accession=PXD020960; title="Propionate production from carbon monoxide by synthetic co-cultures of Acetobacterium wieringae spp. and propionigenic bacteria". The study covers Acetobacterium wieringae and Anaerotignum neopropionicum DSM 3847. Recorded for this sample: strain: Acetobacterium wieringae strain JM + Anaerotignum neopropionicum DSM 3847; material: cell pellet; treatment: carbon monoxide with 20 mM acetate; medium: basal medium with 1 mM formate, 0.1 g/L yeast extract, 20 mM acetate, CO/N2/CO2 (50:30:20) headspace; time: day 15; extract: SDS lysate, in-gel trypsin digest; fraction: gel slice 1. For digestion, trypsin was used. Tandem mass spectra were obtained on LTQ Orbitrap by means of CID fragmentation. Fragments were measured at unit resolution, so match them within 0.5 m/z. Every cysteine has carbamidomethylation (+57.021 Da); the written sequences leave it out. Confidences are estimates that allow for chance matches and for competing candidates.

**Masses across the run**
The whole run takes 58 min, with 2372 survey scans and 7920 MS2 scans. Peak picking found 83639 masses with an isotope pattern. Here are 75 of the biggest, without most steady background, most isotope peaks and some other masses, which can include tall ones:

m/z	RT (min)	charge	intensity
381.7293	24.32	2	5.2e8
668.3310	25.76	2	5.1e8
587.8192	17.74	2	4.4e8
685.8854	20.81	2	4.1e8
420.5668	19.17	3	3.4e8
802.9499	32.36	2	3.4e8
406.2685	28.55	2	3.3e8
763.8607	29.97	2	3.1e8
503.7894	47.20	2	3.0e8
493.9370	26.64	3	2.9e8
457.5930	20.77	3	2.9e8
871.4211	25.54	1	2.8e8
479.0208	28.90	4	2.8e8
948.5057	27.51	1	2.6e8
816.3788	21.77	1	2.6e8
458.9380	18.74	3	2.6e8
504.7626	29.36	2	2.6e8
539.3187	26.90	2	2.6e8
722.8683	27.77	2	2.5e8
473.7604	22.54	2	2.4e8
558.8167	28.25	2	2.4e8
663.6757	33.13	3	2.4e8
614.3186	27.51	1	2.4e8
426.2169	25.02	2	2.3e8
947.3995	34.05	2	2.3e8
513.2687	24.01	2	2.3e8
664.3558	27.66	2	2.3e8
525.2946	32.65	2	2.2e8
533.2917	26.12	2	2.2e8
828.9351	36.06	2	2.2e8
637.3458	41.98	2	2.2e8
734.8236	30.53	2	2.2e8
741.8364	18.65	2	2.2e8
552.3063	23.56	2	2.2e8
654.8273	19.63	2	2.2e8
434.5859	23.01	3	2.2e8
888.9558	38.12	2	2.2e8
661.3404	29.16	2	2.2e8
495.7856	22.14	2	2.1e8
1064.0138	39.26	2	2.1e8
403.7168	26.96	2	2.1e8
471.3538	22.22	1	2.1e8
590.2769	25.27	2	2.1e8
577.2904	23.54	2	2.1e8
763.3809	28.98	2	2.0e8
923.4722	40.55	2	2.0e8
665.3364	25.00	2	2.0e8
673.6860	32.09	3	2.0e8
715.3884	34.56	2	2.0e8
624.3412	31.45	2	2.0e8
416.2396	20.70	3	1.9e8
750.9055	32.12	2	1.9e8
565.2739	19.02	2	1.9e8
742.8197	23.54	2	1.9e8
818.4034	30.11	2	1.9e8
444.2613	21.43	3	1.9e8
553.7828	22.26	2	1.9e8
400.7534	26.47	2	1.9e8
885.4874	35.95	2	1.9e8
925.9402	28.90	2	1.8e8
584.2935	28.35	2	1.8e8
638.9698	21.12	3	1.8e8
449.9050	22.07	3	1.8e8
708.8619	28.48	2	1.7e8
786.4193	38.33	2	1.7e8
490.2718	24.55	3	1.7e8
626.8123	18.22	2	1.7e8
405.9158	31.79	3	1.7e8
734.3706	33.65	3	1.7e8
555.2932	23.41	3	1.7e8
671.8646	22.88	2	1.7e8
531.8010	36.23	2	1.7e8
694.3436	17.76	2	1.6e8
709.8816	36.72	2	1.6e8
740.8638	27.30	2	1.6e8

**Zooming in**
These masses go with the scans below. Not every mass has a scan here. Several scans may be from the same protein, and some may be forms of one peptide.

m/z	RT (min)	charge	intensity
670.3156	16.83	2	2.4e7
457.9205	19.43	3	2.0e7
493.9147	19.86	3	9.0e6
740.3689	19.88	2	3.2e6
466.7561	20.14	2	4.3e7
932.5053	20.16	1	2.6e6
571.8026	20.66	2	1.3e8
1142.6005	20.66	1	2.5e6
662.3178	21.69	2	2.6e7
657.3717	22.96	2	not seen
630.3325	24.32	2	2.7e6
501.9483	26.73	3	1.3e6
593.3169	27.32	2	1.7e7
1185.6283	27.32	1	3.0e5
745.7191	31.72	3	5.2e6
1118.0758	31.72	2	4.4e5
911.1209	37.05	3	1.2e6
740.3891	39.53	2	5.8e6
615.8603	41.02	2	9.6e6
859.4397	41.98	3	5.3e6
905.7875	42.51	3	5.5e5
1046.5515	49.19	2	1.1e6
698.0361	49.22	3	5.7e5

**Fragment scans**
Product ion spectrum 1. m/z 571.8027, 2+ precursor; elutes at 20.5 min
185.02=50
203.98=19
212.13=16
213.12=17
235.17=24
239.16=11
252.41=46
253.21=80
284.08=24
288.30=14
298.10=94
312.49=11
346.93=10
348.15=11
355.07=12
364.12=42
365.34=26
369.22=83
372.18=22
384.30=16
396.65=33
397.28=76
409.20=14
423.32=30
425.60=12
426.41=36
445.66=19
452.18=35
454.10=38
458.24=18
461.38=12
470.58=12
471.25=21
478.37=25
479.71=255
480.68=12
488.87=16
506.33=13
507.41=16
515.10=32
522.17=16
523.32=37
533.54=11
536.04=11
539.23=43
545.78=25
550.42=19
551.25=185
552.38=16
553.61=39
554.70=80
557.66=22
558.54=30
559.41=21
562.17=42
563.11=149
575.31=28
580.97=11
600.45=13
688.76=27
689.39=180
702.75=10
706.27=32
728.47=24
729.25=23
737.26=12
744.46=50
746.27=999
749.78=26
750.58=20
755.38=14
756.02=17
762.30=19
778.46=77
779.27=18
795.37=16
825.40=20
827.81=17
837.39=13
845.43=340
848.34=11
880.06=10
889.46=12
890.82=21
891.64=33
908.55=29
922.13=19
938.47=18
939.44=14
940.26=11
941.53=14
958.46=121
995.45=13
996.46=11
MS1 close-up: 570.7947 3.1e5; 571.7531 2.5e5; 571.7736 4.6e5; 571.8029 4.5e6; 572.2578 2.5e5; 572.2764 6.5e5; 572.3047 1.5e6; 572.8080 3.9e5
Ions assigned: y3 +CGK 364.12 | y5 +PN 575.31 | y6 +N 689.39 | y7 +G 746.27 | y8 +V 845.43 | y8^2 423.32 | y9 +L 958.46 | y9^2 479.71 | b2 +IA 185.02 | b3 +L 298.10 | b4 +V 397.28 | b6-17 551.25 | a4 369.22 | b6-17+i 552.38
Interpretation: IALVGNPNCGK [0.99]

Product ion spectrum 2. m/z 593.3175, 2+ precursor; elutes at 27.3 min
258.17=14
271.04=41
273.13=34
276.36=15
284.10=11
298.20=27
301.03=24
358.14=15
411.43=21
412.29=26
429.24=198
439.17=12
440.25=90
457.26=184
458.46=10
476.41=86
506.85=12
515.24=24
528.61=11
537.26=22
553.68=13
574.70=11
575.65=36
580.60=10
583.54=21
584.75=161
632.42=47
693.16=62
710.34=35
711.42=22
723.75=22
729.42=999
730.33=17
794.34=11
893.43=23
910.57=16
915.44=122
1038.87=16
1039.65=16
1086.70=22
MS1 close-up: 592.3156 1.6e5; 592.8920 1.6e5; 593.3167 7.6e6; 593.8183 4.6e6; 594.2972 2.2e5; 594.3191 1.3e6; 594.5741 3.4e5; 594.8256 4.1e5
Ions assigned: y4 476.41 | y6 +GV 632.42 | y7 +P 729.42 | y8 +W 915.44 | y9^2 +N 515.24 | y10 +G 1086.70 | b3 +VGN 271.04 | b4 +W 457.26 | b7 +PGV 710.34 | b4-17 440.25 | b5-17 537.26 | b9-17 893.43 | a4 429.24 | b4+i 458.46 | y7+i 730.33
Interpretation: VGNWPGVTVEK [0.99]

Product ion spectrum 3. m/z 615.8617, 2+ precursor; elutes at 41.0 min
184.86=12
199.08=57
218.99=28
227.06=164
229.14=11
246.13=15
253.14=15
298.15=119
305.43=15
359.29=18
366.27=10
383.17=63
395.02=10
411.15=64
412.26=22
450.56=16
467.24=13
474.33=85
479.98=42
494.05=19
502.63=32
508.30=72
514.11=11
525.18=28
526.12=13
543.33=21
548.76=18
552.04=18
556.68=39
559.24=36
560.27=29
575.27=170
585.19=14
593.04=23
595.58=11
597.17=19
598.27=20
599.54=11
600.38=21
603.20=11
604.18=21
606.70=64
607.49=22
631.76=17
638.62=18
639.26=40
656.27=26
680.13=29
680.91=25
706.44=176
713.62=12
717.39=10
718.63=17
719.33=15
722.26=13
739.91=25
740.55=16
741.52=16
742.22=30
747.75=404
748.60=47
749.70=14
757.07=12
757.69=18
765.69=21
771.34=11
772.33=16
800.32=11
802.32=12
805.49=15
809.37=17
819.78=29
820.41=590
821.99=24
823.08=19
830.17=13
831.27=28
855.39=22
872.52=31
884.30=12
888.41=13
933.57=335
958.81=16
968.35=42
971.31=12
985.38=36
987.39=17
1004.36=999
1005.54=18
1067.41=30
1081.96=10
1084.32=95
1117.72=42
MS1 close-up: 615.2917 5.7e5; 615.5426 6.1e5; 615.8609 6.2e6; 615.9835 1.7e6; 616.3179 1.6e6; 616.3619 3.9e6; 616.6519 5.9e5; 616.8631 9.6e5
Ions assigned: y4 474.33 | y5 +T 575.27 | y6 +M 706.44 | y7 +N 820.41 | y8 +L 933.57 | y9 +A 1004.36 | y10 +L 1117.72 | y10^2 559.24 | b2 +IL 227.06 | b3 +A 298.15 | b4 +L 411.15 | b5 +N 525.18 | b6 +M 656.27 | b8 +TD 872.52 | b9 +I 985.38 | b10 +V 1084.32 | b5-17 508.30 | b6-17 639.26 | b8-17 855.39 | b9-17 968.35 | b10-17 1067.41 | a2 199.08 | a4 383.17 | b4+i 412.26 | b5+i 526.12 | y9+i 1005.54
Interpretation: ILALNMTDIVK [0.99]

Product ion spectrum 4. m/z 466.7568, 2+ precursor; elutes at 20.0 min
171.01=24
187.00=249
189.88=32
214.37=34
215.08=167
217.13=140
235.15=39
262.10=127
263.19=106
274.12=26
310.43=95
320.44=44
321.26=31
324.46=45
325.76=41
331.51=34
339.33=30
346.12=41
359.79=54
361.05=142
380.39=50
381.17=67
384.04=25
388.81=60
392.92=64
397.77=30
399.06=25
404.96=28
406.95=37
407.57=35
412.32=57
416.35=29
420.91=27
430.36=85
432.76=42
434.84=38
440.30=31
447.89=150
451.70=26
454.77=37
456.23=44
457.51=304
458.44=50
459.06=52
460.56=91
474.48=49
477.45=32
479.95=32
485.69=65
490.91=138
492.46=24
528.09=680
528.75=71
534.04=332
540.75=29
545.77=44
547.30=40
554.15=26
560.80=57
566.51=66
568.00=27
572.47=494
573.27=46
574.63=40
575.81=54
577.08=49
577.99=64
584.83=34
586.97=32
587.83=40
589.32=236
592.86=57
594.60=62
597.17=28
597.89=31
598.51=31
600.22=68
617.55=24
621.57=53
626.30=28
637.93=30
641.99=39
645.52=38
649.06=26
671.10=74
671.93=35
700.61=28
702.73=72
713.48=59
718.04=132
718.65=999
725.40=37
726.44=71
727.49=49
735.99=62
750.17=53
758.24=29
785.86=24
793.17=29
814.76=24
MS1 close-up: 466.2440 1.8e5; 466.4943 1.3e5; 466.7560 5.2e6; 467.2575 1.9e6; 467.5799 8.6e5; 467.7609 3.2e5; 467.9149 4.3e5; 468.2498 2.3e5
Ions assigned: y2 +SR 262.10 | y3 +V 361.05 | y5 +EV 589.32 | y6 +E 718.65 | b2 +TL 215.08 | b5 +EEV 572.47 | a2 187.00 | parent-18^2 457.51
Interpretation: TLEEVVSR [0.99]

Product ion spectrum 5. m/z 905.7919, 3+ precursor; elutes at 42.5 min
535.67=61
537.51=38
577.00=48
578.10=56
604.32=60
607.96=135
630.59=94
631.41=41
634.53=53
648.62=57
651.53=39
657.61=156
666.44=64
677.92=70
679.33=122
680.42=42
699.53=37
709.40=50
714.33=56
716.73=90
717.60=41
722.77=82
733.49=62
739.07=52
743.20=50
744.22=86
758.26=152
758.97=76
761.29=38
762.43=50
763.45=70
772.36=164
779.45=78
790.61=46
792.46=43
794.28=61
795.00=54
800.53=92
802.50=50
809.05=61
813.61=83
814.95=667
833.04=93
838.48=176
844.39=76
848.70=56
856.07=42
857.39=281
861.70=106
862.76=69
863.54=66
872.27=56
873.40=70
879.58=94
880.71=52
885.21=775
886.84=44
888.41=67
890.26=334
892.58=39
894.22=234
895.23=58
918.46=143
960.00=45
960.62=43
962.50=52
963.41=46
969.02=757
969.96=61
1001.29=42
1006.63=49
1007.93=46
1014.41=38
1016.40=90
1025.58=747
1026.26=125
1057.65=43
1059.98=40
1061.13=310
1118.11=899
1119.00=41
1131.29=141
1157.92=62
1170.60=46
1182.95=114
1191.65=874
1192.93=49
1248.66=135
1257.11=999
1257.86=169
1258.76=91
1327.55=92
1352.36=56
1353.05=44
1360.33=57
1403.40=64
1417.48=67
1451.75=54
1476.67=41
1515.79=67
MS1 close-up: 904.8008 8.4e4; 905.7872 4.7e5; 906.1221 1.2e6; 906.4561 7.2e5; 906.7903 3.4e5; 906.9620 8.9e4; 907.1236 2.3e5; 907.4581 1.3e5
Ions assigned: y5 604.32 | y8 +PGV 857.39 | y11^2 +GNW 607.96 | y12^2 +V 657.61 | y13 +Y 1476.67 | y13^2 739.07 | y16^2 +SSQ 890.26 | y17^2 +G 918.46 | y18^2 +T 969.02 | y19^2 +L 1025.58 | y20^2 +A 1061.13 | y21^2 +N 1118.11 | y22^2 +F 1191.65 | y23^2 +M 1257.11 | b6 666.44 | b7 +L 779.45
Interpretation: TTMFNALTGSSQYVGNWPGVTVEKK [0.99]

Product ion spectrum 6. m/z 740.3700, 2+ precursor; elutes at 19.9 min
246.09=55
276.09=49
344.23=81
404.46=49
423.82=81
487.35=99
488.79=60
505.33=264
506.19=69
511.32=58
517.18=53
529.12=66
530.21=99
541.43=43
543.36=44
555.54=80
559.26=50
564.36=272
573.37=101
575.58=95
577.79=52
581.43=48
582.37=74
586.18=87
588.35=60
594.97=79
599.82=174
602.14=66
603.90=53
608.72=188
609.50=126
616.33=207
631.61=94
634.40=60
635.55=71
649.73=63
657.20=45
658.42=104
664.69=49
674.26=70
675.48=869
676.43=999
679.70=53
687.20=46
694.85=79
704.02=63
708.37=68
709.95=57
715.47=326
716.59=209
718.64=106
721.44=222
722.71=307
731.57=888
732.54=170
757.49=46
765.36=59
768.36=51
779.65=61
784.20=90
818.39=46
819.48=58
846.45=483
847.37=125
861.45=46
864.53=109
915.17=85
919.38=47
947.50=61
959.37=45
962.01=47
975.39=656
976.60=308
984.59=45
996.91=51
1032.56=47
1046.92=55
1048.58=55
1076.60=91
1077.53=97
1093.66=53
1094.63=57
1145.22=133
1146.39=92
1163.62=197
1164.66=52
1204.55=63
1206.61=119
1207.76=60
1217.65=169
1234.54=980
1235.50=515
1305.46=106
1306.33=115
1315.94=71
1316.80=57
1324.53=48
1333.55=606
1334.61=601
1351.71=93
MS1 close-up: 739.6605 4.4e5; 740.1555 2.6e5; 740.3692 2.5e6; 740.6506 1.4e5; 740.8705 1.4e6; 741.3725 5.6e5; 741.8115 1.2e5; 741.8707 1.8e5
Ions assigned: y2 +VK 246.09 | y4 +SA 404.46 | y5 +T 505.33 | y6 +E 634.40 | y7 +M 765.36 | y8 +V 864.53 | b4 487.35 | b5 +E 616.33 | b6 +V 715.47 | b7 +M 846.45 | b8 +E 975.39 | b9 +T 1076.60 | b10 +S 1163.62 | b11 +A 1234.54 | b12 +V 1333.55 | b11-17 1217.65 | a5 588.35 | a7 818.39 | a8 947.50 | a11 1206.61 | b7^2 or y8-18^2 423.82 | parent-18^2 731.57 | y5+i 506.19 | b7+i 847.37 | b10+i 1164.66 | b11+i 1235.50 | b12+i 1334.61
Interpretation: RLGCEVMETSAVK [0.99]

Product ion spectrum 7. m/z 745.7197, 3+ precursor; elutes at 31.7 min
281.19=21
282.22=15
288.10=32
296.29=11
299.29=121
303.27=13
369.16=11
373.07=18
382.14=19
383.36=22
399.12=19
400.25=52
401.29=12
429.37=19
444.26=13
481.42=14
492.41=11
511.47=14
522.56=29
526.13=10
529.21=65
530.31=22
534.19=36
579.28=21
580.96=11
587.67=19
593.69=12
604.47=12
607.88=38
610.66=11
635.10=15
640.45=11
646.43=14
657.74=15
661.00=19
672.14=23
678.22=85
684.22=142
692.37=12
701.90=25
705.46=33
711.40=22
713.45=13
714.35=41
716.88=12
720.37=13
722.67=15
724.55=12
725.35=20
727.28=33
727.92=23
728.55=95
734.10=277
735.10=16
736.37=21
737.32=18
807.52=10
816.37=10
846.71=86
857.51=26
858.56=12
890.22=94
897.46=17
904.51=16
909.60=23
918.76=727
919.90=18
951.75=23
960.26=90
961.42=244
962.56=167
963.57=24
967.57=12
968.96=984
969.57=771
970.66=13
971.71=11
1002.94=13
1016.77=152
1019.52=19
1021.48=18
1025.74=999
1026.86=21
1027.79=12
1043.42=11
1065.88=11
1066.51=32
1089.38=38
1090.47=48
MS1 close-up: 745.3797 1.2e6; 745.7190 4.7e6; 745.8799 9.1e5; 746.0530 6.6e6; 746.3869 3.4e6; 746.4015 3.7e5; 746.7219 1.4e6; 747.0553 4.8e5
Compared with scan 5, the neutral mass is about 480.22 Da lighter. Recurring here: scan 5's y8, y11^2, y16^2, y17^2, y18^2 and y19^2. Shifted by that mass: that scan's b7 to 299.29 (b3 here).
Ions assigned: y8 857.51 | y10^2 +NW 579.28 | y11^2 +G 607.88 | y15^2 846.71 | y16^2 +S 890.22 | y17^2 +G 918.76 | y18^2 +T 968.96 | y19^2 +L 1025.74 | y19^3 684.22 | b3 +NAL 299.29 | b4 +T 400.25 | y18-18^2 960.26 | y19-18^2 1016.77 | y19-18^3 678.22 | b3-18 281.19 | b4+i 401.29 | y8+i 858.56
Interpretation: NALTGSSQYVGNWPGVTVEKK [0.99]

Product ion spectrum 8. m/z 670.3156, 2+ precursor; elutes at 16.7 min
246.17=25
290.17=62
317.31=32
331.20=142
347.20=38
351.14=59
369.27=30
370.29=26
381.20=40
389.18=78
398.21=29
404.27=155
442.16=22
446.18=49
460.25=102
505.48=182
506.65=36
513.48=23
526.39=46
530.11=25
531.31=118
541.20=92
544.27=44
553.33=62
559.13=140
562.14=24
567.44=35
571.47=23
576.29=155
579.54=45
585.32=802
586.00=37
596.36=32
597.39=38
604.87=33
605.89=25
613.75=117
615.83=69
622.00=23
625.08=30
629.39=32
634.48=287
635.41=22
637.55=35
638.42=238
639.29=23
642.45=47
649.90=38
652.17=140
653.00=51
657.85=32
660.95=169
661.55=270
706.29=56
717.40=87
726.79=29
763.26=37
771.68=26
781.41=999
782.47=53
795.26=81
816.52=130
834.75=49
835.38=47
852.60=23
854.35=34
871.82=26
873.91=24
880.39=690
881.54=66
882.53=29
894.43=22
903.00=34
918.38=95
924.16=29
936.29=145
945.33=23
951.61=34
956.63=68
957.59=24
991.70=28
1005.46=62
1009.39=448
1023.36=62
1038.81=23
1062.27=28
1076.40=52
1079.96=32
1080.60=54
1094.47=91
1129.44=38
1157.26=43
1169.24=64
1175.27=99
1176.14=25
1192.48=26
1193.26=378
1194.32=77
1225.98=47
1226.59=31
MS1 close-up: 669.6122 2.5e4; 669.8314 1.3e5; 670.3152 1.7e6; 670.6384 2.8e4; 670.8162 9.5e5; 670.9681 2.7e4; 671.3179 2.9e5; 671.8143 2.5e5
Against scan 6, the neutral mass is about 140.11 Da lighter. The peaks in common include scan 6's y2, y4 and y6. Moved by the same mass: scan 6's b7 to 706.29 (b6 here), b8 to 835.38 (b7 here), b9 to 936.29 (b8 here), b10 to 1023.36 (b9 here), b11 to 1094.47 (b10 here).
Ions assigned: y2 +VK 246.17 | y3 +A 317.31 | y4 +S 404.27 | y6 +ET 634.48 | y7 +M[+15.9949] 781.41 | y8 +V 880.39 | y9 +E 1009.39 | y10^2 +C 585.32 | y11 +G 1226.59 | y11^2 613.75 | b3 +LGC 331.20 | b4 +E 460.25 | b5 +V 559.13 | b6 +M[+15.9949] 706.29 | b7 +E 835.38 | b8 +T 936.29 | b9 +S 1023.36 | b10 +A 1094.47 | b11 +V 1193.26 | y10-18^2 576.29 | b4-18 442.16 | b5-18 541.20 | b8-18 918.38 | b9-18 1005.46 | b10-18 1076.40 | a5 531.31 | y5 or y9^2 505.48 | parent-18^2 661.55 | y6+i 635.41 | y7+i 782.47 | y8+i 881.54 | b11+i 1194.32
Interpretation: LGCEVM[+15.9949]ETSAVK [0.99]

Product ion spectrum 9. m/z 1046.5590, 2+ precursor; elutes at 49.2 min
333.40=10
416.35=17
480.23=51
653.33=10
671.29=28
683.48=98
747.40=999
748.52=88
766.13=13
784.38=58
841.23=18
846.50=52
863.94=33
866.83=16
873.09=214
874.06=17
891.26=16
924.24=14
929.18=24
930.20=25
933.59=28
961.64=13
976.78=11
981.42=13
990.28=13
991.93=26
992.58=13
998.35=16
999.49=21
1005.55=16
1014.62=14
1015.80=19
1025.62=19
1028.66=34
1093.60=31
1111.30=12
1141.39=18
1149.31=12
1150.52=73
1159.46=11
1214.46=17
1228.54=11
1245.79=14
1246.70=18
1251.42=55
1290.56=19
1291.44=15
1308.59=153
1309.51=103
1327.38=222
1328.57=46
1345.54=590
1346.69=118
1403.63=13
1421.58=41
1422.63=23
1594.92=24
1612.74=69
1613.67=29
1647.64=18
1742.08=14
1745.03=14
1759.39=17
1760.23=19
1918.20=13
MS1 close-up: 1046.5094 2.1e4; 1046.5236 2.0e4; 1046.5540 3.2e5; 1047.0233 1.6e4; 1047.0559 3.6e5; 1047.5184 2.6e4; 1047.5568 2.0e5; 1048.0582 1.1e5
Ions assigned: y4 480.23 | y7 +PGI 747.40 | y8 +V 846.50 | y9 +S 933.59 | y10 +C 1093.60 | y11 +G 1150.52 | y12 +T 1251.42 | y13 +G 1308.59 | y14 +I 1421.58 | y17^2 +PLL 873.09 | b6 671.29 | b7 +I 784.38 | b10 +GTG 999.49 | b13 +CSV 1345.54 | b16 +PGI 1612.74 | y17-18^2 863.94 | b16-18 1594.92 | y7+i 748.52 | y13+i 1309.51 | b13+i 1346.69 | y14+i 1422.63 | b16+i 1613.67
Interpretation: SFIPLLIGTGCSVPGIM[+15.9949]ASR [0.90]

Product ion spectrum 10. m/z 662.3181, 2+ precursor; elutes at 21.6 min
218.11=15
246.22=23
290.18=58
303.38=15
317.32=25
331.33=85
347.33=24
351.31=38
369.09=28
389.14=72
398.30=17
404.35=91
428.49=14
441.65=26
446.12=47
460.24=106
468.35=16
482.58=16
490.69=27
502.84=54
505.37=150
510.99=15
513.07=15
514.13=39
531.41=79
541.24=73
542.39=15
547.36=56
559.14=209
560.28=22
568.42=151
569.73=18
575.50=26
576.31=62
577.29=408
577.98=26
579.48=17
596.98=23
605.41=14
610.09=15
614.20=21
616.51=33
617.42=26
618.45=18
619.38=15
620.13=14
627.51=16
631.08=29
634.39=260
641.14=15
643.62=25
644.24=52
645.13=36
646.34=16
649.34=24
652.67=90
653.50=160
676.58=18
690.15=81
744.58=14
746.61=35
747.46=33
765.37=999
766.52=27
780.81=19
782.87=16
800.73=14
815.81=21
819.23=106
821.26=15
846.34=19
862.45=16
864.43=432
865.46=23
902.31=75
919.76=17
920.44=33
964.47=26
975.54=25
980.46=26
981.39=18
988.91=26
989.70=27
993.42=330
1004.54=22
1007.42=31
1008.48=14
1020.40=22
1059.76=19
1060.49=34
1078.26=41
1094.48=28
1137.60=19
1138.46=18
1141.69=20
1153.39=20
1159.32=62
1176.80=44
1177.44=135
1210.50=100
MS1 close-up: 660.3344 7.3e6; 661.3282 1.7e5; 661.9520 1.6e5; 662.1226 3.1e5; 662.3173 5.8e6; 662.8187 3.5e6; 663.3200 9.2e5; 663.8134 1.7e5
Compared with scan 8, the neutral mass is about 16.00 Da lighter. Recurring here: scan 8's b3, b4, b5, y2, y3, y4 and y6. Shifted by that mass: that scan's b6 to 690.15, b7 to 819.23, b8 to 920.44, b9 to 1007.42, b11 to 1177.44.
Ions assigned: y2 +VK 246.22 | y3 +A 317.32 | y4 +S 404.35 | y5 +T 505.37 | y6 +E 634.39 | y7 +M 765.37 | y8 +V 864.43 | y9 +E 993.42 | y10^2 +C 577.29 | y11 +G 1210.50 | b3 +LGC 331.33 | b4 +E 460.24 | b5 +V 559.14 | b6 +M 690.15 | b7 +E 819.23 | b8 +T 920.44 | b9 +S 1007.42 | b11 +AV 1177.44 | y9-18 975.54 | y10-18^2 568.42 | b5-18 541.24 | b8-18 902.31 | b10-18 1060.49 | parent-18^2 653.50 | b5-18+i 542.39 | b5+i 560.28 | y7+i 766.52 | y8+i 865.46 | b9+i 1008.48
Interpretation: LGCEVMETSAVK [0.99]

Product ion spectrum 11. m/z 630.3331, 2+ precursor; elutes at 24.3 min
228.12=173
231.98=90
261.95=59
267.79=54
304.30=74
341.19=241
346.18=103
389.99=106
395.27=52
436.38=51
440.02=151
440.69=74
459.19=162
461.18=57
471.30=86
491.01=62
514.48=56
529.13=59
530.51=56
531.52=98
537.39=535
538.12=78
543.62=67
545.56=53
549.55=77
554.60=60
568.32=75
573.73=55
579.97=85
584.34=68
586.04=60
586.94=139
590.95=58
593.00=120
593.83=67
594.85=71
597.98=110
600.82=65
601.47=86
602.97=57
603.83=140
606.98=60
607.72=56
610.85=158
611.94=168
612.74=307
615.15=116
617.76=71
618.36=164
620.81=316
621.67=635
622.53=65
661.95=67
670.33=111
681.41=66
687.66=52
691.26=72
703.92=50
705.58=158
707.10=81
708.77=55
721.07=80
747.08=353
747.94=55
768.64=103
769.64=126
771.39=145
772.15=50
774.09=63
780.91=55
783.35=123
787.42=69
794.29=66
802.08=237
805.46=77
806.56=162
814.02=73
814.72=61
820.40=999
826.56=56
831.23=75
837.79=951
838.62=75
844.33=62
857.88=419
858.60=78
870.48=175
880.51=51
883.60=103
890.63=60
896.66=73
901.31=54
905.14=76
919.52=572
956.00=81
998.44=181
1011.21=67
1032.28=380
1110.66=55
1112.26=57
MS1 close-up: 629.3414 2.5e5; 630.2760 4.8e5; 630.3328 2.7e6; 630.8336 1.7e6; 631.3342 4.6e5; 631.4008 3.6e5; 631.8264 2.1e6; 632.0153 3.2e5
Ions assigned: y2 +ER 304.30 | y4 +NI 531.52 | y5 +S 618.36 | y6 +S 705.58 | y7 +D 820.40 | y8 +V 919.52 | y9 +I 1032.28 | b2 +IN 228.12 | b3 +I 341.19 | b5-18 537.39 | parent-18^2 621.67
Interpretation: INIVDSSNIER [0.99]

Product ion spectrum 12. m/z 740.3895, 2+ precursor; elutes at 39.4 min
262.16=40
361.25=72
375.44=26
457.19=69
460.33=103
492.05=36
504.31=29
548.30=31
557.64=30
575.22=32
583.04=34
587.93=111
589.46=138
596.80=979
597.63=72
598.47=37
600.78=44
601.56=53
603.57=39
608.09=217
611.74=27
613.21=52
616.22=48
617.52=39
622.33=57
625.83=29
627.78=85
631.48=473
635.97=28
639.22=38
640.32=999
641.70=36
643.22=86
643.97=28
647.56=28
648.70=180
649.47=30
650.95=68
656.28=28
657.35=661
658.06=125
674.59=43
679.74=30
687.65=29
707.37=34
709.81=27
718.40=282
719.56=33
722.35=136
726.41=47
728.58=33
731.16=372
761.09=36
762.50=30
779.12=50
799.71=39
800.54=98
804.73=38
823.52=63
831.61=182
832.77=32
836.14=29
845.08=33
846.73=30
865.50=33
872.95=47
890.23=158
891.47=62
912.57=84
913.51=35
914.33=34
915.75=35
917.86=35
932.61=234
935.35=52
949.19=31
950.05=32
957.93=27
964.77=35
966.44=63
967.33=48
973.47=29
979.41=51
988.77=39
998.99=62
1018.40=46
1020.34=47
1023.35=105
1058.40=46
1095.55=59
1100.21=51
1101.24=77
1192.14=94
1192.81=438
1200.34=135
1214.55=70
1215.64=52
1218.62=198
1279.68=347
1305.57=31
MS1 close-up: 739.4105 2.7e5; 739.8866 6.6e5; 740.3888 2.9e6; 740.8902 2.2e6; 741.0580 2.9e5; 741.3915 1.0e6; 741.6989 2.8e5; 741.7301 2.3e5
Relative to scan 4, the neutral mass is about 547.27 Da heavier. Recurring here: scan 4's y2, y3, y5 and y6. Shifted by that mass: scan 4's b2 to 762.50 (b7 here).
Ions assigned: y2 +SR 262.16 | y3 +V 361.25 | y4 +V 460.33 | y5 +E 589.46 | y6 +E 718.40 | y7 +L 831.61 | y8 +T 932.61 | y9 +Y 1095.55 | y10 +P 1192.81 | y10^2 596.80 | y11 +S 1279.68 | y11^2 640.32 | b7 762.50 | b11 1218.62 | b12 +S 1305.57 | y10-18^2 587.93 | b6-18 or y11-18^2 631.48 | parent-18^2 731.16 | y6+i 719.56 | y7+i 832.77
Interpretation: SLSPYTLEEVVSR [0.99]

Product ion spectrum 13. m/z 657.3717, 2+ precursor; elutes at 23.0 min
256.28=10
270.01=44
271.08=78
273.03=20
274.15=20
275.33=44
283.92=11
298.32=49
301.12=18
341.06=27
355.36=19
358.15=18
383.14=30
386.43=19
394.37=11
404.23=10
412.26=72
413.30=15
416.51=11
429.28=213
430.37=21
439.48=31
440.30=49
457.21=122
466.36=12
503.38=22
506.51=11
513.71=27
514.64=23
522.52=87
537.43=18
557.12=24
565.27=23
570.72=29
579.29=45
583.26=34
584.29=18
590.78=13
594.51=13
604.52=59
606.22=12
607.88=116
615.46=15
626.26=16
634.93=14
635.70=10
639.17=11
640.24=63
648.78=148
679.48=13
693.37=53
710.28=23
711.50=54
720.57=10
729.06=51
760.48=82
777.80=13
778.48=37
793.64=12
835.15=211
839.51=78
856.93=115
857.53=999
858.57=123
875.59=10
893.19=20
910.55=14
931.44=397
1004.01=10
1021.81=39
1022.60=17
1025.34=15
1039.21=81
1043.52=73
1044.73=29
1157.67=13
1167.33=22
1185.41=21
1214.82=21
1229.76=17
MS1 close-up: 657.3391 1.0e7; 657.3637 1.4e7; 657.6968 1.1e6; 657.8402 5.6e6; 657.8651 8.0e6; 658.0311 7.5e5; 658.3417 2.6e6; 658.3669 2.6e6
Against scan 2, this peptide measures about 128.11 Da heavier. The peaks in common include scan 2's b3, b4 and b7. Moved by the same mass, divided by the ion's charge: scan 2's y4 to 604.52 (y5 here), y6 to 760.48 (y7 here), y7 to 857.53 (y8 here), y8 to 1043.52 (y9 here), y9^2 to 579.29 (y10^2 here).
Ions assigned: y2 +KK 275.33 | y4 +VE 503.38 | y5 +T 604.52 | y7 +GV 760.48 | y8 +P 857.53 | y9 +W 1043.52 | y9^2 522.52 | y10^2 +N 579.29 | y11 +G 1214.82 | y11^2 607.88 | b3 +VGN 271.08 | b4 +W 457.21 | b7 +PGV 710.28 | y8-18 839.51 | b4-17 440.30 | b7-17 693.37 | a6 583.26 | a4 or y8^2 429.28 | y8+i 858.57
Interpretation: VGNWPGVTVEKK [0.90]

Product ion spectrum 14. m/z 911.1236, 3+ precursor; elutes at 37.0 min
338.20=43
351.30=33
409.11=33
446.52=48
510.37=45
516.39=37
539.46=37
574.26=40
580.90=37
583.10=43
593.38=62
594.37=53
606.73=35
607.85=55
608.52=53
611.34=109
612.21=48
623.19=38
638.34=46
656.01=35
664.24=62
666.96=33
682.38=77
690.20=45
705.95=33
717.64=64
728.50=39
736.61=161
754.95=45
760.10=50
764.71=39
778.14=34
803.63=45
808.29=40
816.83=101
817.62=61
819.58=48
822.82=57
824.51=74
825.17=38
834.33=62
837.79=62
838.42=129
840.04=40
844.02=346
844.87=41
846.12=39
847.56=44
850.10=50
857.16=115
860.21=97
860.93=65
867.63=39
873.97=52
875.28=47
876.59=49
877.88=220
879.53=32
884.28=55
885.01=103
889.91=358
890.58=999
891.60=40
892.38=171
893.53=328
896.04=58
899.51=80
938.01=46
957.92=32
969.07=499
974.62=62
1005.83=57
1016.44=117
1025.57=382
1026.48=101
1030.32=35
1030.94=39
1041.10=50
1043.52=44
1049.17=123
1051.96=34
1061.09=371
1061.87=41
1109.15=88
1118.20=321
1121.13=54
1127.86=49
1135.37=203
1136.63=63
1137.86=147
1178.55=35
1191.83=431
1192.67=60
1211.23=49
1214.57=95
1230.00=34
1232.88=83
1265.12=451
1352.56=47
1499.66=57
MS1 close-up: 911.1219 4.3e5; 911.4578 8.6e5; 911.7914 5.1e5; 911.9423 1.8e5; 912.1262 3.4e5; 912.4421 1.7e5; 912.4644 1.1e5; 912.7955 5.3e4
Compared with scan 5, this peptide measures about 16.00 Da heavier. Shared peaks include scan 5's y8, y16^2, y18^2, y19^2, y20^2, y21^2 and y22^2. Moved by the same mass, divided by the ion's charge: that scan's y23^2 to 1265.12.
Ions assigned: y8 857.16 | y9 +W 1043.52 | y11 +GN 1214.57 | y16^2 889.91 | y18^2 +TG 969.07 | y19^2 +L 1025.57 | y20^2 +A 1061.09 | y21^2 +N 1118.20 | y22^2 +F 1191.83 | y23^2 +M[+15.9949] 1265.12 | y23^3 844.02 | b5 611.34 | y19-18^2 1016.44 | y21-18^2 1109.15 | b6-18 664.24 | b5+i 612.21
Interpretation: TTM[+15.9949]FNALTGSSQYVGNWPGVTVEKK [0.99]

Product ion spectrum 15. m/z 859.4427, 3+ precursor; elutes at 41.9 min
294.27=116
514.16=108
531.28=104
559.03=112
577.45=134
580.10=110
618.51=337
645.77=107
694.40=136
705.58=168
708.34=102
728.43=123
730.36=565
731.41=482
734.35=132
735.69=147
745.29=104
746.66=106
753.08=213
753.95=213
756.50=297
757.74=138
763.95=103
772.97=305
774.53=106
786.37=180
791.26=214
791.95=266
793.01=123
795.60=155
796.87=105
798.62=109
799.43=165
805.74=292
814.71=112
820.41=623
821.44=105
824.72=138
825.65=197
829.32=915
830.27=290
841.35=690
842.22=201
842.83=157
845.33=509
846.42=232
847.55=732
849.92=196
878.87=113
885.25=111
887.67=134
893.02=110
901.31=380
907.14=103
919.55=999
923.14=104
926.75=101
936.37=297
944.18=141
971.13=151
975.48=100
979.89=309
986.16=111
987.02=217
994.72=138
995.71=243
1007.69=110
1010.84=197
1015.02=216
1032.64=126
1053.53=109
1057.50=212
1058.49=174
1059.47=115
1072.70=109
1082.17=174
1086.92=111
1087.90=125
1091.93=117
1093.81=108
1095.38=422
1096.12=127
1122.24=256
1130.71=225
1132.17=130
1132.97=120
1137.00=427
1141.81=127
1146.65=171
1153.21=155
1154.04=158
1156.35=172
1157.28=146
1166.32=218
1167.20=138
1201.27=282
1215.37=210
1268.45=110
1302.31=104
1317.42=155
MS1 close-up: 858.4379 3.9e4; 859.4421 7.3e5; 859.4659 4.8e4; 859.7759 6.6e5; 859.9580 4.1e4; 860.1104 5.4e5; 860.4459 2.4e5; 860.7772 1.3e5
Relative to scan 11, the neutral mass is about 1316.65 Da heavier. Shared peaks include scan 11's y4, y6, y7, y8 and y9.
Ions assigned: y4 531.28 | y6 +SS 705.58 | y7 +D 820.41 | y8 +V 919.55 | y9 +I 1032.64 | y10 +N 1146.65 | y19^2 1093.81 | b13^2 772.97 | b14^2 +I 829.32 | b20^2 1137.00 | b6-17 730.36 | y5 or b5 618.51 | y17^2 or b17^2 979.89 | y7+i 821.44
Interpretation: NYLLNEKPDVMINIVDSSNIER [0.99]

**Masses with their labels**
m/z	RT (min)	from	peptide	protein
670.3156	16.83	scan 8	LGCEVM[+15.9949]ETSAVK	feoB
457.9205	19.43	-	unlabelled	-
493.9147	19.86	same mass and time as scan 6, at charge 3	RLGCEVMETSAVK	feoB
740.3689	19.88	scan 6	RLGCEVMETSAVK	feoB
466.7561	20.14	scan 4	TLEEVVSR	feoB
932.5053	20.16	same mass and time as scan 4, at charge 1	TLEEVVSR	feoB
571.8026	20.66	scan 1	IALVGNPNCGK	feoB
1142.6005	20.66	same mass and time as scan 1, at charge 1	IALVGNPNCGK	feoB
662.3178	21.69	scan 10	LGCEVMETSAVK	feoB
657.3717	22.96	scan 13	VGNWPGVTVEKK	feoB
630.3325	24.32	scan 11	INIVDSSNIER	feoB
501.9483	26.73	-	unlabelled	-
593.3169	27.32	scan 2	VGNWPGVTVEK	feoB
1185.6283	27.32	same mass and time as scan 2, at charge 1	VGNWPGVTVEK	feoB
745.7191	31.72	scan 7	NALTGSSQYVGNWPGVTVEKK	feoB
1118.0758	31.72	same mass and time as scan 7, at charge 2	NALTGSSQYVGNWPGVTVEKK	feoB
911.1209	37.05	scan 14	TTM[+15.9949]FNALTGSSQYVGNWPGVTVEKK	feoB
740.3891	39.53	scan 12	SLSPYTLEEVVSR	feoB
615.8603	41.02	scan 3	ILALNMTDIVK	feoB
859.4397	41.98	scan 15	NYLLNEKPDVMINIVDSSNIER	feoB
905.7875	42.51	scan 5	TTMFNALTGSSQYVGNWPGVTVEKK	feoB
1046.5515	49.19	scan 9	SFIPLLIGTGCSVPGIM[+15.9949]ASR	feoB
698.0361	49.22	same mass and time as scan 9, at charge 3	SFIPLLIGTGCSVPGIM[+15.9949]ASR	feoB

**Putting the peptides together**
- Scans 1, 2, 3, 4, 5, 6, 7, 8, 9, 10, 11, 12, 13, 14 and 15: 13 peptides of Ferrous iron transport protein B (feoB, A0ABY6HAG4, Acetobacterium wieringae). These scans cover residues 5-40, 60-94, 110-120, 134-146 and 395-414 of its 713 residues.